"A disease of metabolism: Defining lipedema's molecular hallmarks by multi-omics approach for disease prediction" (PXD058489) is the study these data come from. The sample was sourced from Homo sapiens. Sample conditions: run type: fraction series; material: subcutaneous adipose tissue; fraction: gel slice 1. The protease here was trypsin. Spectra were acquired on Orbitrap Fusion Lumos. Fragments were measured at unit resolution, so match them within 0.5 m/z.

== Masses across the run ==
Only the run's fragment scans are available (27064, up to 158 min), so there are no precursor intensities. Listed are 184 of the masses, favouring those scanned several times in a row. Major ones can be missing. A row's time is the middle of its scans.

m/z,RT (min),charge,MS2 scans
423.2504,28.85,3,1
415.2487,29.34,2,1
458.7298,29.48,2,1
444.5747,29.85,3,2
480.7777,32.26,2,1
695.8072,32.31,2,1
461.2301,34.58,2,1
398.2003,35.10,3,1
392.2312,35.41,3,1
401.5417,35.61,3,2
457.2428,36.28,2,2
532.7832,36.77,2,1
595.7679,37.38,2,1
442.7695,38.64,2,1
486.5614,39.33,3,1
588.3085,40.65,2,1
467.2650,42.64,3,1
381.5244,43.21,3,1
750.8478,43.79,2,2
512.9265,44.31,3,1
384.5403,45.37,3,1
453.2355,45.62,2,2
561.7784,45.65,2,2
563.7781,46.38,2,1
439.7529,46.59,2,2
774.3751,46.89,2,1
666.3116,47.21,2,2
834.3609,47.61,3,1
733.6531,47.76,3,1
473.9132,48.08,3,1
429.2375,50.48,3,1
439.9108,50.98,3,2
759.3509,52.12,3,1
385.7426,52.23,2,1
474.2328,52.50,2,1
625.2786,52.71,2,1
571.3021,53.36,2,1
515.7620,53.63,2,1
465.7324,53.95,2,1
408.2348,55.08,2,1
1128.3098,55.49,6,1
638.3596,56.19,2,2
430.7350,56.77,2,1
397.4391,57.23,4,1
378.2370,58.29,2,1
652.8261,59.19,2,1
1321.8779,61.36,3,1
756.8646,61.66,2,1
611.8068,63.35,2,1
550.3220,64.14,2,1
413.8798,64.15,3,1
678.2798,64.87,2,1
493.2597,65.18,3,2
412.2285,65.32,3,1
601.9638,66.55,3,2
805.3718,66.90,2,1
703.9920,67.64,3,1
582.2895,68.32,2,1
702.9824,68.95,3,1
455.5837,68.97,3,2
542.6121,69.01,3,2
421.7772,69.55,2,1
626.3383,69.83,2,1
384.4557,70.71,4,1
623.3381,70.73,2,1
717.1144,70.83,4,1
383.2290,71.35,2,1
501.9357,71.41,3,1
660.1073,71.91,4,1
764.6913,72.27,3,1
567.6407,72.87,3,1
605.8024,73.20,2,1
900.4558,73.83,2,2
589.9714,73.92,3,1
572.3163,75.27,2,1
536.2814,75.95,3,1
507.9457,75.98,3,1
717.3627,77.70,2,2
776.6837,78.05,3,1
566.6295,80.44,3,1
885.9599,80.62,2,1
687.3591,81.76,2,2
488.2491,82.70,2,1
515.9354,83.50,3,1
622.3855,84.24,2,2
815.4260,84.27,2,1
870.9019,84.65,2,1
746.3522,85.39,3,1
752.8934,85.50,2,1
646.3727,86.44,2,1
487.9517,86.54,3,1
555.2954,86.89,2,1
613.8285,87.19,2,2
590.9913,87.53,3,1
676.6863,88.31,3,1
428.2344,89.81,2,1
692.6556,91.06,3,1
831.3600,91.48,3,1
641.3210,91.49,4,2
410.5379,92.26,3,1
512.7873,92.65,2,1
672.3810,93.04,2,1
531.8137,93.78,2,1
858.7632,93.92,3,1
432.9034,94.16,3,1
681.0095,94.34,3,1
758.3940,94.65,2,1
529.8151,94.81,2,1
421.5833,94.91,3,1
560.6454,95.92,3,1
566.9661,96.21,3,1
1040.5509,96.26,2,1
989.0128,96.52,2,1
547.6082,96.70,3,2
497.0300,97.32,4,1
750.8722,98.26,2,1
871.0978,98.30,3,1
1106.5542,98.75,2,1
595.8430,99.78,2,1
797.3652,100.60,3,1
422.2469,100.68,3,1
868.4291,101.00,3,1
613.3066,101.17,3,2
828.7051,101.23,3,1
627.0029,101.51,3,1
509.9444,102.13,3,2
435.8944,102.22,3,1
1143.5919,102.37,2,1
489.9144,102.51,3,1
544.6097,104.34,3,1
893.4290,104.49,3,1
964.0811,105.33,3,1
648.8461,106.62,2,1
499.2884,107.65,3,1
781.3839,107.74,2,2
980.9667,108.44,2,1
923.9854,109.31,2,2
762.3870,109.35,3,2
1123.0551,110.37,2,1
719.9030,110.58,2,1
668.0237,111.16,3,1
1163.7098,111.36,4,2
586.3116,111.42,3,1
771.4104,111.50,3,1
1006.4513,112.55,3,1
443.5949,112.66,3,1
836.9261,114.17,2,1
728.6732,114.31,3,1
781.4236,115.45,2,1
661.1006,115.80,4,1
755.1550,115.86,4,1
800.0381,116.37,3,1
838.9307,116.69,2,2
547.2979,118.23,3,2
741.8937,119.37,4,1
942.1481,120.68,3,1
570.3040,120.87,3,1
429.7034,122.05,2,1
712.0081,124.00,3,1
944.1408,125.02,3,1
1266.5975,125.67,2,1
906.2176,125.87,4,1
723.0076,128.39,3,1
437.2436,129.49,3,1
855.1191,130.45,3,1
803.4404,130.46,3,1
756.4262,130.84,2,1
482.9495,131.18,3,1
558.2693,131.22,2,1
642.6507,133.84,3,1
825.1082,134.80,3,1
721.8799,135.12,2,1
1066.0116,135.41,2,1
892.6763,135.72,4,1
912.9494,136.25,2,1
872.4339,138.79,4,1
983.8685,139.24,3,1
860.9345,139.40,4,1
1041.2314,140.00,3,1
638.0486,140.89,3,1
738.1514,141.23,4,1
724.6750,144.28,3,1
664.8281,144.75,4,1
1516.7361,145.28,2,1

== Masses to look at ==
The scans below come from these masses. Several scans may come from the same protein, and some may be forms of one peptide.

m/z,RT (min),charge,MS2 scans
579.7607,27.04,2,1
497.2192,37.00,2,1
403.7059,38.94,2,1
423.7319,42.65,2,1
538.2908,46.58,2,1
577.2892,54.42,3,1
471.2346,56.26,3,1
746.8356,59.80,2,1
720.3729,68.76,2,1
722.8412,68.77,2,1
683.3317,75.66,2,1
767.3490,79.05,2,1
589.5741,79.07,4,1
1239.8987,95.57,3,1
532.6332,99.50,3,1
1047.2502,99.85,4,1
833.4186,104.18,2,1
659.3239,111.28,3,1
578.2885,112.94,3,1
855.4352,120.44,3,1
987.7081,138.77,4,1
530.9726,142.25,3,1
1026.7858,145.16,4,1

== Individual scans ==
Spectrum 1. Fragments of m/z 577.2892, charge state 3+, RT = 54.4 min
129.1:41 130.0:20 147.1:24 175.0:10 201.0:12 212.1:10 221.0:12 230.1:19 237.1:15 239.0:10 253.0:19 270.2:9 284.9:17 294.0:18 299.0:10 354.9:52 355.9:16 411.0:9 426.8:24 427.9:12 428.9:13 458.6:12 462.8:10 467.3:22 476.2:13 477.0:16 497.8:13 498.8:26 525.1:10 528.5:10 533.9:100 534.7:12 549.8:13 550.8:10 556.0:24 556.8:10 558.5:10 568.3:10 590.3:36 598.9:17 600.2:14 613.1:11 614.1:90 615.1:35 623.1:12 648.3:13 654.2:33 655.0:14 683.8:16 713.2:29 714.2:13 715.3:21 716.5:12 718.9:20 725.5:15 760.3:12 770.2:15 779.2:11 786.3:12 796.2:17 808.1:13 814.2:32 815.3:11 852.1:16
Assignment: LRGTADVTHDLQEM[Oxidation]K
Conf.: 0.99
Other candidates: -
Peaks accounted for: b10++ = 533.9, b6+ = 614.1, y1-H2O+ = 129.1, b11++ = 590.3, b6+ M+1 = 615.1, b12++ = 654.2, b8+ = 814.2, b7+ = 713.2, y1+ = 147.1, b13++ = 718.9, b2-NH3+ = 253.0, y2+ = 294.0, b9++ = 476.2, b7+ M+1 = 714.2, y7++ = 458.6, b8+ M+1 = 815.3, y6+ = 779.2, b2+ = 270.2

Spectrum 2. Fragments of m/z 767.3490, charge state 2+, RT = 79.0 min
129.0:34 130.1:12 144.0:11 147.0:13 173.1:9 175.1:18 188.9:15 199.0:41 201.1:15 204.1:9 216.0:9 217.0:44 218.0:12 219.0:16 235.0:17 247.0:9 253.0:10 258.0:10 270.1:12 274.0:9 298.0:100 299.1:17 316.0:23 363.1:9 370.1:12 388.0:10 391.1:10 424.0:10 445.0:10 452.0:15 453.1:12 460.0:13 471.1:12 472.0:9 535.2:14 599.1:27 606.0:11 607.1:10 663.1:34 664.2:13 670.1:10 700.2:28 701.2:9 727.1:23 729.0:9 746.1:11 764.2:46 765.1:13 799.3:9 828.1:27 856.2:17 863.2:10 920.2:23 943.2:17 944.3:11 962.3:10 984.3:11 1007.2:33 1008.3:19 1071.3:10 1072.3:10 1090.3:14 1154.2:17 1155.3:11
Assignment: DTVFSGVTGAM[Oxidation]SM[Oxidation]AK
Conf.: 0.99
Other candidates: -
Peaks accounted for: b3-H2O+ = 298.0, b2+ = 217.0, b2-H2O+ = 199.0, y1-H2O+ = 129.0, y8+ = 828.1, y5+ = 599.1, y7+ = 727.1, b3+ = 316.0, a2+ = 188.9, y4+ = 452.0, y1+ = 147.0, y2+ = 218.0, y10+ = 984.3, y11+ = 1071.3, b6+ = 607.1, b4-H2O+ = 445.0, y6+ = 670.1

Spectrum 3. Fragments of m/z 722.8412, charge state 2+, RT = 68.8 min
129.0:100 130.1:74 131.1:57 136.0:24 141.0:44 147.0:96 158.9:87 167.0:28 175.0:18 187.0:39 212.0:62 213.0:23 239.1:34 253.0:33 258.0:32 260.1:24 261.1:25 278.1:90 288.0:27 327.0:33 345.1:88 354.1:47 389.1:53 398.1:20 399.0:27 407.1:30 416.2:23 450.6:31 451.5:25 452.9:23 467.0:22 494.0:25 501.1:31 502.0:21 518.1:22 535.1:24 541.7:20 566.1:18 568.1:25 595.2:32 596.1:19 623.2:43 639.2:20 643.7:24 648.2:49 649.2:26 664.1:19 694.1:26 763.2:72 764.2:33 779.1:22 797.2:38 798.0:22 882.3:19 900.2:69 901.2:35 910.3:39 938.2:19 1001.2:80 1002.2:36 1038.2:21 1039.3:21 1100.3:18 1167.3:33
Assignment: GTADVTHDLQEMK
Conf.: 0.99
Other candidates: -
Peaks accounted for: y1-H2O+ = 129.0, y1+ = 147.0, y2+ = 278.1, b4+ = 345.1, b2+ = 158.9, y8+ = 1001.2, y6+ = 763.2, y7+ = 900.2, b3-H2O+ = 212.0, y5+ = 648.2, b2-H2O+ = 141.0, b9+ = 910.3, b8+ = 797.2, y8+ M+1 = 1002.2, y7+ M+1 = 901.2, b4-H2O+ = 327.0, y6+ M+1 = 764.2, y7++ = 450.6, y8++ = 501.1, y3+ = 407.1, b8++ = 399.0, y5+ M+1 = 649.2, y12++ = 694.1, y2-NH3+ = 261.1, y11++ = 643.7, y2-H2O+ = 260.1, y4+ = 535.1, a5+ = 416.2, y4-NH3+ = 518.1, y9-H2O++ = 541.7, y7-H2O+ or a9+ = 882.3, b7-H2O+ = 664.1, y9+ = 1100.3

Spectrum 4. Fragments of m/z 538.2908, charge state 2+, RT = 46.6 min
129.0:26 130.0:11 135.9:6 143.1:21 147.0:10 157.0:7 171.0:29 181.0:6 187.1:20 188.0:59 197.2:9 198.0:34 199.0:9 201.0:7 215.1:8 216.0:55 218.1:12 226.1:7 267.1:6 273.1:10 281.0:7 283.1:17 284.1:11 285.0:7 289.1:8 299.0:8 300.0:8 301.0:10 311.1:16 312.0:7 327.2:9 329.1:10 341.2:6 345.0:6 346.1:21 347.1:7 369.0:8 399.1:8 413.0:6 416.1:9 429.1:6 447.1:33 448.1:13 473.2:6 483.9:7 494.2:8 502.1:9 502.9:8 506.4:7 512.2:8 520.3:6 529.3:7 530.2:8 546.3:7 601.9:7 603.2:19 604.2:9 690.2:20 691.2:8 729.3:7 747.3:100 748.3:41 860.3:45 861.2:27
Assignment: NTLGSGVTGAAK
Conf.: 0.99
Other candidates: -
Peaks accounted for: y9+ = 747.3, a2+ = 188.0, b2+ = 216.0, y10+ = 860.3, y9+ M+1 = 748.3, b2-H2O+ = 198.0, y5+ = 447.1, y10+ M+1 = 861.2, y1-H2O+ = 129.0, y4+ = 346.1, y8+ = 690.2, y7+ = 603.2, b3-H2O+ = 311.1, y5+ M+1 = 448.1, y2+ = 218.1, y1+ = 147.0, a3+ = 301.0, b3+ = 329.1, y7+ M+1 = 604.2, a6+ = 502.1, b4-NH3+ = 369.0, y8+ M+1 = 691.2, b6-H2O+ = 512.2, b6+ = 530.2, y3+ = 289.1, y2-NH3+ = 201.0, y9-H2O+ = 729.3, y6+ = 546.3, y5-H2O+ = 429.1, b5+ = 473.2

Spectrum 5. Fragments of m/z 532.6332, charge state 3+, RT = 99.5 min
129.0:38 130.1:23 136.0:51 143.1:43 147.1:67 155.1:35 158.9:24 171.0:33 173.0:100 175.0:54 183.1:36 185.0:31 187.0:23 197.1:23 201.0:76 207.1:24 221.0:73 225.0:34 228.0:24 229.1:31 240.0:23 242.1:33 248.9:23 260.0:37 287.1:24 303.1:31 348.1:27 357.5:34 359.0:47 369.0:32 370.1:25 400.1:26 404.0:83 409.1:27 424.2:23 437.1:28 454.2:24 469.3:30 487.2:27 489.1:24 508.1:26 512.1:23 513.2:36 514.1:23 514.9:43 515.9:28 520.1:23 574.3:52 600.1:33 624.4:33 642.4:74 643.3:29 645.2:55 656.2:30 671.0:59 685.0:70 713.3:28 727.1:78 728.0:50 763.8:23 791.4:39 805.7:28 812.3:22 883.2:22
Assignment: AEM[Oxidation]LDHAVLLQVIK
Conf.: 0.99
Other candidates: -
Peaks accounted for: a2+ = 173.0, b2+ = 201.0, y1+ = 147.1, y3+ = 359.0, y1-H2O+ = 129.0, y2+ = 260.0, y2-H2O+ = 242.1, y5+ = 600.1, b6+ or y6+ = 713.3, y4+ = 487.2, b3+ = 348.1, b8+ = 883.2

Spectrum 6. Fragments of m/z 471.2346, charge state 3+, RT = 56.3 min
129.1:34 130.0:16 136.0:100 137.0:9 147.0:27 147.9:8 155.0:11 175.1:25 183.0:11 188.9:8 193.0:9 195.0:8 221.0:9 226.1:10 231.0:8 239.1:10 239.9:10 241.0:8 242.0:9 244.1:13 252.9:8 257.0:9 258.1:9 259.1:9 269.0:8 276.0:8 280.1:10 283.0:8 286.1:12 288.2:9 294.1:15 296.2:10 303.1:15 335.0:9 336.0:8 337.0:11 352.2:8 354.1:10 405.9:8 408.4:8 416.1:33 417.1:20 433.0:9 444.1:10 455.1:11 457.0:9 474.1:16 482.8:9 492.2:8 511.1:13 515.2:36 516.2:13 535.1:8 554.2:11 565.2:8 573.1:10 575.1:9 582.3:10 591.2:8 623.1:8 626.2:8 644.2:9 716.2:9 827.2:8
Assignment: SKEFM[Oxidation]EEVIQR
Conf.: 0.99
Other candidates: -
Peaks accounted for: y4+ = 515.2, y3+ = 416.1, y1+ = 175.1, b4-H2O+ = 474.1, y2+ = 303.1, y4+ M+1 = 516.2, y2-NH3+ = 286.1, y5+ = 644.2, b4+ = 492.2

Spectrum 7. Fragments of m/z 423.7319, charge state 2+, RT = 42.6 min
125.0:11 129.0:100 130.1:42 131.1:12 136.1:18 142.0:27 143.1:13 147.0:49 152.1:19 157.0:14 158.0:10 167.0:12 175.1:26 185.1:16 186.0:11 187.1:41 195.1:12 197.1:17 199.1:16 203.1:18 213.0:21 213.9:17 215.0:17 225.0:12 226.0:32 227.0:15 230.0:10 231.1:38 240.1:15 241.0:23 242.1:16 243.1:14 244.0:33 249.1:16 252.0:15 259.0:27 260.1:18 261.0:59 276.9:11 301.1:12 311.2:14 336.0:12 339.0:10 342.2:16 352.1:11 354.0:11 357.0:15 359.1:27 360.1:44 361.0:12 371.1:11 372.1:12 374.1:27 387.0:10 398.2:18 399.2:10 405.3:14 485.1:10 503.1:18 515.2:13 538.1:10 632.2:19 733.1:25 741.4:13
Assignment: unidentified

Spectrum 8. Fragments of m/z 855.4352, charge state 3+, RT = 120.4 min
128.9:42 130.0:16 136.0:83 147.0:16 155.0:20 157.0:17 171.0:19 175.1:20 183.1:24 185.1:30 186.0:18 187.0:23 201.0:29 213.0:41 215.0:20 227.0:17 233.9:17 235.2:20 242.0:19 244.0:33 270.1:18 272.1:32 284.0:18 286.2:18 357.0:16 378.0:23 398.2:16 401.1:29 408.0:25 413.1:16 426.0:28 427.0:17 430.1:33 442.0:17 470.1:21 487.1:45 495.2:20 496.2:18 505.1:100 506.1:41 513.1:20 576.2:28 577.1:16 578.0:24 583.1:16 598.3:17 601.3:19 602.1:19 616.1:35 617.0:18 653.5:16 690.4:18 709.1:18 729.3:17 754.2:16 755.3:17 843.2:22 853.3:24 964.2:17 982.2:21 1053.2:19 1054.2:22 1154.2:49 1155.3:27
Assignment: no confident match

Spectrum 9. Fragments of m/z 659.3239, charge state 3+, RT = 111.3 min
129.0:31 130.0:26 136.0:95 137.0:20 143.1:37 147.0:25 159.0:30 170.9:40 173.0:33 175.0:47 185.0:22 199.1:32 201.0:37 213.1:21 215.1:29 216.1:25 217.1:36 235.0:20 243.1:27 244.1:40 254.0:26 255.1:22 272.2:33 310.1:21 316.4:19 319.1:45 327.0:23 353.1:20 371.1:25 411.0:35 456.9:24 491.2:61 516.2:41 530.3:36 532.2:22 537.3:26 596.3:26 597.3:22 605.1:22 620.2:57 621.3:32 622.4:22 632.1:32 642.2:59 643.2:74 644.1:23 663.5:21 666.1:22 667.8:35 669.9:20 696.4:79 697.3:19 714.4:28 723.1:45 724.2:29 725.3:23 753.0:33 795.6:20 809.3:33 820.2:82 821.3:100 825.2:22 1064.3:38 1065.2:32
Assignment: AVTVYTNYPFPGETFNR
Conf.: 0.90
Other candidates: -
Peaks accounted for: immonium Y = 136.0, y7+ = 820.2, y1+ = 175.0, y6+ = 723.1, b5-H2O+ = 516.2, b2+ = 170.9, a3+ = 244.1, y9+ = 1064.3, a2+ = 143.1, b3+ = 272.2, y9+ M+1 = 1065.2, b3-H2O+ = 254.0, y4+ = 537.3, b4+ = 371.1, b8++ = 456.9, y5+ = 666.1

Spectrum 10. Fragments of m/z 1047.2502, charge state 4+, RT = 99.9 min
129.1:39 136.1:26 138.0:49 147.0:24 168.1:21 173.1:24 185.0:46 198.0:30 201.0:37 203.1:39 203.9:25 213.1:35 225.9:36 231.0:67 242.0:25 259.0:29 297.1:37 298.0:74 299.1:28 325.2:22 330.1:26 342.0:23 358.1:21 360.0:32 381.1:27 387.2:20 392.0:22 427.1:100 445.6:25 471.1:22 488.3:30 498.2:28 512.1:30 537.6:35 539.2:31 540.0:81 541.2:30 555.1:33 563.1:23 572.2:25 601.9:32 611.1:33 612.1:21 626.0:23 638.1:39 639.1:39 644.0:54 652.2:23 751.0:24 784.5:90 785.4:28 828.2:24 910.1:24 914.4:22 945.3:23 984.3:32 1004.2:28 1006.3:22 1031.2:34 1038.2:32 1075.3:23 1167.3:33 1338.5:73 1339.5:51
Assignment: TEEQKTEVEETAGSVPAEELVEM[Oxidation]DAEPQEAEPAKELVK
Conf.: 0.90
Other candidates: -
Peaks accounted for: y7+ = 784.5, y12+ = 1338.5, b2+ = 231.0, y12+ M+1 = 1339.5, y1-H2O+ = 129.1, a2+ = 203.1, b2-H2O+ = 213.1, y29+++ = 1038.2, y9+ = 984.3, b3+ = 360.0, y4+ = 488.3, y7+ M+1 = 785.4, b7-H2O+ = 828.2, y1+ = 147.0, b8+ = 945.3

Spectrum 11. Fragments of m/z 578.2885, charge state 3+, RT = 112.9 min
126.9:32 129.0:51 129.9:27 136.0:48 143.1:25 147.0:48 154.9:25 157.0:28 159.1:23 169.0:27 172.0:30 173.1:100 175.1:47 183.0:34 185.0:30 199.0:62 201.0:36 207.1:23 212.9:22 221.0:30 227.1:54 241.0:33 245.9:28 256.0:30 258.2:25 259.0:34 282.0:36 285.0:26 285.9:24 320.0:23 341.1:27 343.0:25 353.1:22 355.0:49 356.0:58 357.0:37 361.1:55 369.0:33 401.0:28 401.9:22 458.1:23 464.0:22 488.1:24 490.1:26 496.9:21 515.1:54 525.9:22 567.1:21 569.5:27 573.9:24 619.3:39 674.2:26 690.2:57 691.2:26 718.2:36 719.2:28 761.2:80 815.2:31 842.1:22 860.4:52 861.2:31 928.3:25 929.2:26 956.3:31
Assignment: GNSFPASLVVAAEEGER
Conf.: 0.99
Other candidates: -
Peaks accounted for: y7+ = 761.2, y6+ = 690.2, y3+ = 361.1, y8+ = 860.4, y1+ = 175.1, y5+ = 619.3, b3+ = 259.0, b3-H2O+ = 241.0, y8+ M+1 = 861.2, b2+ = 172.0, y1-H2O+ = 157.0, y6+ M+1 = 691.2, y4+ = 490.1

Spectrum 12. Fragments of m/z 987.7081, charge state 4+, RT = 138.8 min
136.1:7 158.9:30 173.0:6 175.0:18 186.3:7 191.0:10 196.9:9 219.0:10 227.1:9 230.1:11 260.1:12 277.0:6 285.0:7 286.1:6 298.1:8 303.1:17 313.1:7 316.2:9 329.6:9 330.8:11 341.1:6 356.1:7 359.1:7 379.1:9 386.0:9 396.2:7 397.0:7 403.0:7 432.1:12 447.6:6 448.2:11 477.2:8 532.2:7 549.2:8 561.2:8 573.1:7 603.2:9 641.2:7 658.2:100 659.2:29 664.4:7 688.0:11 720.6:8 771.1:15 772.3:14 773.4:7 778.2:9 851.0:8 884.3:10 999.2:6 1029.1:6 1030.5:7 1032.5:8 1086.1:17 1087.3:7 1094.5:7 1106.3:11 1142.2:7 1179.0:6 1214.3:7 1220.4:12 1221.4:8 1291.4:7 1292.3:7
Assignment: AFEETQIDIPGGGSHGGSTMSLWEVM[Oxidation]QSDLIPEEQR
Conf.: 0.50
Other candidates: AFEETQIDIPGGGSHGGSTM[Oxidation]SLWEVMQSDLIPEEQR (0.35)
Peaks accounted for, taking the likeliest candidate: y5+ = 658.2, immonium W = 158.9, y5+ M+1 = 659.2, y1+ = 175.0, y2+ = 303.1, y6+ = 771.1, y3+ = 432.1, a2+ = 191.0, y7+ = 884.3, b2+ = 219.0, y5++ = 329.6, y6++ = 386.0, b4+ = 477.2, y4+ = 561.2, y2-H2O+ = 285.0, y5-NH3+ = 641.2

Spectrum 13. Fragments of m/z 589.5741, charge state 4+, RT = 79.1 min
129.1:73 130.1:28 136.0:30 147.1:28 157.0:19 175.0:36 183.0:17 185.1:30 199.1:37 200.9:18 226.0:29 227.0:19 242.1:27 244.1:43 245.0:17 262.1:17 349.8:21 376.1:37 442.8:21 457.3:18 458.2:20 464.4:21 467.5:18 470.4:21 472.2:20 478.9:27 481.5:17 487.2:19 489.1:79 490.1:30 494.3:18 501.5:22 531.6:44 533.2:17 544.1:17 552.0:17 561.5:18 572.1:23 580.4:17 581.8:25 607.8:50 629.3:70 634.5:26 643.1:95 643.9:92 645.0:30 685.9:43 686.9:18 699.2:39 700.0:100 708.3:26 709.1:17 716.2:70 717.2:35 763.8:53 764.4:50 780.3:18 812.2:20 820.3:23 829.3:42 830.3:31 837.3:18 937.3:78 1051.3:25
Assignment: KGSVVTNERDQALQLQVLNSR
Conf.: 0.99
Other candidates: -
Peaks accounted for: b13++ = 700.0, b12++ = 643.1, y4+ = 489.1, y6+ = 716.2, b14++ = 763.8, b11++ = 607.8, y7+ = 829.3, y3+ = 376.1, y1+ = 175.0, y6+ M+1 = 717.2, y4+ M+1 = 490.1, b15++ = 820.3, b6+ = 572.1, y4-NH3+ = 472.2, y1-H2O+ = 157.0, b10++ or a6+ = 544.1, y2+ = 262.1

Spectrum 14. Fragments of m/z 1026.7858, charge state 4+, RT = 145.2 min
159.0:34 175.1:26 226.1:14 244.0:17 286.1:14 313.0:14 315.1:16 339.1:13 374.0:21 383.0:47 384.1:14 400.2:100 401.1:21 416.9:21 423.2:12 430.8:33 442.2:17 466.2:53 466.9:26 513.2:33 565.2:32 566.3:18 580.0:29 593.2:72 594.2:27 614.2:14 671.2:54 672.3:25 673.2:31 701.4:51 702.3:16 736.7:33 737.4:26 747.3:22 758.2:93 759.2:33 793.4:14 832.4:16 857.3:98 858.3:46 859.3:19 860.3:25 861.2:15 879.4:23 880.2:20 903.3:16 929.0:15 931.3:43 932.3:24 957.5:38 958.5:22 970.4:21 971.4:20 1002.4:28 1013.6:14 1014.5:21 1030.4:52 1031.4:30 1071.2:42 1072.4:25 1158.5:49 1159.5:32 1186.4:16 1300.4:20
Assignment: RHEGLPGLAVQWGAIGDVGILVETM[Oxidation]STNDTIVSGTLPQR
Conf.: 0.99
Other candidates: -
Peaks accounted for: y3+ = 400.2, y8+ = 857.3, y7+ = 758.2, b5+ = 593.2, y6+ = 671.2, b9++ = 466.2, b10+ = 1030.4, b13++ or y13++ = 701.4, b11+ = 1158.5, y3-NH3+ = 383.0, y8+ M+1 = 858.3, b9+ = 931.3, b19++ = 957.5, immonium W = 159.0, y4+ = 513.2, b8++ = 430.8, y7+ M+1 = 759.2, b14++ = 736.7, b11+ M+1 = 1159.5, b6-NH3+ or b12++ = 673.2, b10+ M+1 = 1031.4, b5+ M+1 = 594.2, y1+ = 175.1, b8+ = 860.3, y6+ M+1 = 672.3, b9+ M+1 = 932.3, b17++ = 879.4, b7+ = 747.3, b7++ = 374.0, y9+ = 970.4, y3+ M+1 = 401.1, b20++ = 1014.5, y11+ = 1186.4, a9+ = 903.3, a8+ = 832.4, b18++ = 929.0, b8+ M+1 = 861.2, b15++ = 793.4, y3-NH3+ M+1 = 384.1, y5+ = 614.2, b3+ = 423.2

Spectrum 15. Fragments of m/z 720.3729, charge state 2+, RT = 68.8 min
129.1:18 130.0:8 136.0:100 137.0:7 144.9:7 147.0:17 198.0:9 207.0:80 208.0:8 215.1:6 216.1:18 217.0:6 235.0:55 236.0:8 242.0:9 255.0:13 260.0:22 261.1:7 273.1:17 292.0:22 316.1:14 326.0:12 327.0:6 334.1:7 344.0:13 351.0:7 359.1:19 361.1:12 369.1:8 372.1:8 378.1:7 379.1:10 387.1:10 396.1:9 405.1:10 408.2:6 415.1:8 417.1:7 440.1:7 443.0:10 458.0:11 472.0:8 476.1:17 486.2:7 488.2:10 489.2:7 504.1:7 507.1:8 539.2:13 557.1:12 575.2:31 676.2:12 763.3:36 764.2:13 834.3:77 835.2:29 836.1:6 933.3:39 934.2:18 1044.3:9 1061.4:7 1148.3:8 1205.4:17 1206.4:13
Assignment: YAGSQVASTSEVLK
Conf.: 0.99
Other candidates: -
Peaks accounted for: a2+ = 207.0, y8+ = 834.3, b2+ = 235.0, y9+ = 933.3, y7+ = 763.3, y5+ = 575.2, y8+ M+1 = 835.2, y2+ = 260.0, b3+ = 292.0, y3+ = 359.1, y9+ M+1 = 934.2, y1+ = 147.0, y12+ = 1205.4, y12+ M+1 = 1206.4, y6+ = 676.2, b4-H2O+ = 361.1, y5-H2O+ = 557.1, b4+ = 379.1, y4+ = 488.2, y2-H2O+ = 242.0, b5+ = 507.1, y10+ = 1061.4, a4+ = 351.0

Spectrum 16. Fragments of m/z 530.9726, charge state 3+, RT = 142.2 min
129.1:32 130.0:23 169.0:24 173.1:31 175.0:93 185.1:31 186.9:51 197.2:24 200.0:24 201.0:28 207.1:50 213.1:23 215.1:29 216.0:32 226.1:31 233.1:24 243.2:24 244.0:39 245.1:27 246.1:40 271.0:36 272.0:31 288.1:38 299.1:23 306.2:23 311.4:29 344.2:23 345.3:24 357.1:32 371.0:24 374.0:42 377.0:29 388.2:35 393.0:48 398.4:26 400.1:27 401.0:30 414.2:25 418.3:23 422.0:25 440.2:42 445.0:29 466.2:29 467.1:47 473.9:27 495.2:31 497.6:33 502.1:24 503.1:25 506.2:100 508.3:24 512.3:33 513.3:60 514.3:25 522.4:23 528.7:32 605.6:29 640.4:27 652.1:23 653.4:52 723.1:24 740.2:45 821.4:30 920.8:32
Assignment: APTGLLVAGASFLAFR
Conf.: 0.99
Other candidates: -
Peaks accounted for: y4+ = 506.2, y1+ = 175.0, y5+ = 653.4, y3+ = 393.0, y6+ = 740.2, b5+ = 440.2, y3++ = 197.2, b2+ = 169.0, a4+ = 299.1

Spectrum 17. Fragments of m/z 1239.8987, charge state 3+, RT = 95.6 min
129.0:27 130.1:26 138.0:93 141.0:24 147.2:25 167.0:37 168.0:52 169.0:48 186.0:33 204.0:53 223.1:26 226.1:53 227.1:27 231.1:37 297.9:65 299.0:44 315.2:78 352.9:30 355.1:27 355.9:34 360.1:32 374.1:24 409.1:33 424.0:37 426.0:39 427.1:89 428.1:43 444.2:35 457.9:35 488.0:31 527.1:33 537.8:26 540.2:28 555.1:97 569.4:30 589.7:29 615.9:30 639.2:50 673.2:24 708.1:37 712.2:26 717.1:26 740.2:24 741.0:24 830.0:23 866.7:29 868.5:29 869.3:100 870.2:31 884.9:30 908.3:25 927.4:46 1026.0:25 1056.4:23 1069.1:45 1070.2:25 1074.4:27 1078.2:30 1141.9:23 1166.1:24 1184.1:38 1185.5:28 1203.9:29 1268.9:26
Assignment: TEEQKTEVEETAGSVPAEELVEM[Oxidation]DAEPQEAEPAK with an M+1 precursor
Conf.: 0.85
Other candidates: -
Peaks accounted for: y8+ = 869.3, y3+ = 315.2, b8-H2O+ = 927.4, b2+ = 231.1, b7++ = 424.0, y4+ = 444.2, b3+ = 360.1, y8+ M+1 = 870.2, b4+ = 488.0, b10-H2O+ = 1185.5, y1-H2O+ = 129.0, b9+ = 1074.4, b9++ = 537.8, b6+ or b13++ = 717.1, y1+ = 147.2, b9-H2O+ = 1056.4

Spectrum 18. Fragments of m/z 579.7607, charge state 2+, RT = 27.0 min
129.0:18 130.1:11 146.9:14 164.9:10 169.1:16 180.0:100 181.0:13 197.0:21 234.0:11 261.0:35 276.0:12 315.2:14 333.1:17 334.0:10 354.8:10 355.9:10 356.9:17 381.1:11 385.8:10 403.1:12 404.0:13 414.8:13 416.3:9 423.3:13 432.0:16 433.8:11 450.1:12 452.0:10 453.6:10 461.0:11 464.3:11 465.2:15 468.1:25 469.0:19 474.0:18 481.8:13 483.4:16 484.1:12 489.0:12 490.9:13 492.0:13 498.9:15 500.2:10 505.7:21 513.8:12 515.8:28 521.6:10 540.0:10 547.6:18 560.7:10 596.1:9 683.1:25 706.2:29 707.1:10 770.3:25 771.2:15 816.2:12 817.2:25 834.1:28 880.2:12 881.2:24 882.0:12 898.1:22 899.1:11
Assignment: IM[Oxidation]QSSQSM[Oxidation]SK
Conf.: 0.99
Other candidates: -
Peaks accounted for: b2+ = 261.0, y7+ = 770.3, y6+ = 683.1, y4+ = 468.1, y1-H2O+ = 129.0, y7+ M+1 = 771.2, y1+ = 146.9, y4-H2O+ or y8++ = 450.1, y3+ = 381.1, y2+ = 234.0, y7++ = 385.8, y5+ = 596.1

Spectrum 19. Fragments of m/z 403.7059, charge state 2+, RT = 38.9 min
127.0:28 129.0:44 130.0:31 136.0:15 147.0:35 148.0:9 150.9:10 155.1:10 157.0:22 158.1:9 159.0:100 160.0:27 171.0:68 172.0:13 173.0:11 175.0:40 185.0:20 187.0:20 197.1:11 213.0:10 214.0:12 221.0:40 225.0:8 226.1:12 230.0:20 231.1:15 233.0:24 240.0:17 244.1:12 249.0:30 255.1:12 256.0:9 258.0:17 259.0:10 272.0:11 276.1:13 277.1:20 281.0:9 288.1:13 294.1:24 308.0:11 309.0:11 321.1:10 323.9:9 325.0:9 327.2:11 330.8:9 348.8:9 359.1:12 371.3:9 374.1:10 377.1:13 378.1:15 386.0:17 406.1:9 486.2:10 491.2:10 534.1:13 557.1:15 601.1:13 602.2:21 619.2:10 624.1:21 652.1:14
Assignment: no reliable match

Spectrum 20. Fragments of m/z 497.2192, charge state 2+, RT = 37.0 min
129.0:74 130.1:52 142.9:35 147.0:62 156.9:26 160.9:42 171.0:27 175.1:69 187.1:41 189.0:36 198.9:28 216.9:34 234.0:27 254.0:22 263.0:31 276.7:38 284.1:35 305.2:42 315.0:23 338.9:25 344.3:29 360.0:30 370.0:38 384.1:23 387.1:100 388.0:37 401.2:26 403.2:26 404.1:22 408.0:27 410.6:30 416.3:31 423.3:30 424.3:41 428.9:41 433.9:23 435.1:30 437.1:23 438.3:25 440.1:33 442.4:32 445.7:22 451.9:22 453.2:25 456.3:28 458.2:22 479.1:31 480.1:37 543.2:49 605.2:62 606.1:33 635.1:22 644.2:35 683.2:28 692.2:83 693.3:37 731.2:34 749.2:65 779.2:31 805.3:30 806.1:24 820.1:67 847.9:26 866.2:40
Assignment: M[Oxidation]DSTGVPDR
Conf.: 0.90
Other candidates: -
Peaks accounted for: y3+ = 387.1, y1+ = 175.1, y5+ = 543.2, y3+ M+1 = 388.0, y6+ = 644.2, y7+ = 731.2, b2+ = 263.0, y1-H2O+ = 156.9

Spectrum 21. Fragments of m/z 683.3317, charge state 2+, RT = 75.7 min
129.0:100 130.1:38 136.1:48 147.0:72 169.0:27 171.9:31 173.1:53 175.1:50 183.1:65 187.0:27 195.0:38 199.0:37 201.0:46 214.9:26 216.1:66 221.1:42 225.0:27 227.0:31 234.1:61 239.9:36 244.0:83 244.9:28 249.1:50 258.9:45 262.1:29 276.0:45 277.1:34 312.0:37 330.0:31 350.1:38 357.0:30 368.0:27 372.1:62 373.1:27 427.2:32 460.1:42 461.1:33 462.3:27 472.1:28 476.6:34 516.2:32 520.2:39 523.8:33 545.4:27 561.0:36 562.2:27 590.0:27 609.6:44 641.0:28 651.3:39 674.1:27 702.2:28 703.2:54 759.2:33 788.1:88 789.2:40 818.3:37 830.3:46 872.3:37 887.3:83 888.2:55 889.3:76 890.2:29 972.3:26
Assignment: LSEM[Oxidation]ADLENLSK
Conf.: 0.99
Other candidates: -
Peaks accounted for: y1-H2O+ = 129.0, y8+ = 889.3, y1+ = 147.0, y2+ = 234.1, y6+ = 703.2, a2+ = 173.1, b2+ = 201.0, b3-H2O+ = 312.0, y7+ = 818.3, b3+ = 330.0, y8+ M+1 = 890.2, prec-H2O++ = 674.1, y5+ = 590.0

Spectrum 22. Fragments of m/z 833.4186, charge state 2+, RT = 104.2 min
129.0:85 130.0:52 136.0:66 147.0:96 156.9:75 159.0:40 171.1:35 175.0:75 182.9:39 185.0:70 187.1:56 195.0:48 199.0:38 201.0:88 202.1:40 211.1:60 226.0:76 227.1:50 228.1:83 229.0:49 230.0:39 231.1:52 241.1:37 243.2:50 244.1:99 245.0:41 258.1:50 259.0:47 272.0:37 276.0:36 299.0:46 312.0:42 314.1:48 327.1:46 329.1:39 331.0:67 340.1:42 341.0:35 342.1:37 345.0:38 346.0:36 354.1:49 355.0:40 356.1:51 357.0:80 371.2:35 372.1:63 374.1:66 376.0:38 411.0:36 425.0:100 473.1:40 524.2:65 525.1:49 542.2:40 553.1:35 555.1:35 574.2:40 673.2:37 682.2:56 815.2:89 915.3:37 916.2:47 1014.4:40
Assignment: unidentified

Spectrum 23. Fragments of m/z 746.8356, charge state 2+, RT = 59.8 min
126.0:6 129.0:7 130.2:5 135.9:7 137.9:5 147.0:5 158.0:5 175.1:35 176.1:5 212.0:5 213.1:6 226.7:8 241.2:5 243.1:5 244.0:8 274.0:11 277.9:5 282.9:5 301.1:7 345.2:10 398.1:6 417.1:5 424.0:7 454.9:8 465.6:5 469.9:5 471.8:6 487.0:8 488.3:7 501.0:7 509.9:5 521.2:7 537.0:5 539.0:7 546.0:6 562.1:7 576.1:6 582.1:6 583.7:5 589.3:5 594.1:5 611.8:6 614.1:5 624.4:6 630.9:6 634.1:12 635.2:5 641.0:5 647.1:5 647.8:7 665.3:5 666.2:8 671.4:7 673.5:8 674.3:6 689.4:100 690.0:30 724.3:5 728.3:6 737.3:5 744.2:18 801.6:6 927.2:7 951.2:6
Assignment: EFSDPLDIPGAGAM[Oxidation]G
Conf.: 0.40
Other candidates: EDFNSKHM[Oxidation]ANQR (0.05)
Peaks accounted for, taking the likeliest candidate: y8+ or b6+ = 689.4

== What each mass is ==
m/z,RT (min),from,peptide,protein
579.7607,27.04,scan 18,IM[Oxidation]QSSQSM[Oxidation]SK,ATRN
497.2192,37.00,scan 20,M[Oxidation]DSTGVPDR,ADCY5 (or a close relative)
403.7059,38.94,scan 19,unknown,-
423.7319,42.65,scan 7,unknown,-
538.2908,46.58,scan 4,NTLGSGVTGAAK,PLIN4
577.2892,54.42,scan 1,LRGTADVTHDLQEM[Oxidation]K,SLC2A1
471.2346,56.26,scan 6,SKEFM[Oxidation]EEVIQR,VWF
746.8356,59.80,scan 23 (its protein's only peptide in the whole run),EFSDPLDIPGAGAM[Oxidation]G (only a guess),"LINC01547, if the peptide is right (rests on one peptide)"
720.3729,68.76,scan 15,YAGSQVASTSEVLK,VWF
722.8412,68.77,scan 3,GTADVTHDLQEMK,SLC2A1
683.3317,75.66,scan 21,LSEM[Oxidation]ADLENLSK,ABCA8
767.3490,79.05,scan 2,DTVFSGVTGAM[Oxidation]SM[Oxidation]AK,PLIN4
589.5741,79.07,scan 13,KGSVVTNERDQALQLQVLNSR,MMRN1
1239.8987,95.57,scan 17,TEEQKTEVEETAGSVPAEELVEM[Oxidation]DAEPQEAEPAK with an M+1 precursor,AKAP12
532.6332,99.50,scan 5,AEM[Oxidation]LDHAVLLQVIK,SLC38A10
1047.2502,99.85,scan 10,TEEQKTEVEETAGSVPAEELVEM[Oxidation]DAEPQEAEPAKELVK,AKAP12
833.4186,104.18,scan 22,unknown,-
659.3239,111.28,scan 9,AVTVYTNYPFPGETFNR,AGL
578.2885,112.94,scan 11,GNSFPASLVVAAEEGER,ITGA2B
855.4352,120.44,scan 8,unknown,-
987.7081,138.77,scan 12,AFEETQIDIPGGGSHGGSTMSLWEVM[Oxidation]QSDLIPEEQR (site uncertain),PLEC
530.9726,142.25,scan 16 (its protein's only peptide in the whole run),APTGLLVAGASFLAFR,TLCD2 (rests on one peptide)
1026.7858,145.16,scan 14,RHEGLPGLAVQWGAIGDVGILVETM[Oxidation]STNDTIVSGTLPQR,FASN

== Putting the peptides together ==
- Scans 1 and 3: 2 peptides of Solute carrier family 2, facilitated glucose transporter member 1 (SLC2A1, P11166). These scans cover residues 231-245 of its 492 residues.
- Scans 2 and 4: 2 peptides of Perilipin-4 (PLIN4, Q96Q06). These scans cover residues 863-874 and 995-1009 of its 1371 residues.
- Scans 6 and 15: 2 peptides of von Willebrand factor (VWF, P04275). These scans cover residues 1349-1362 and 1517-1527 of its 2813 residues.
- Scans 10 and 17: 2 peptides of A-kinase anchor protein 12 (AKAP12, Q02952). These scans cover residues 428-465 of its 1782 residues.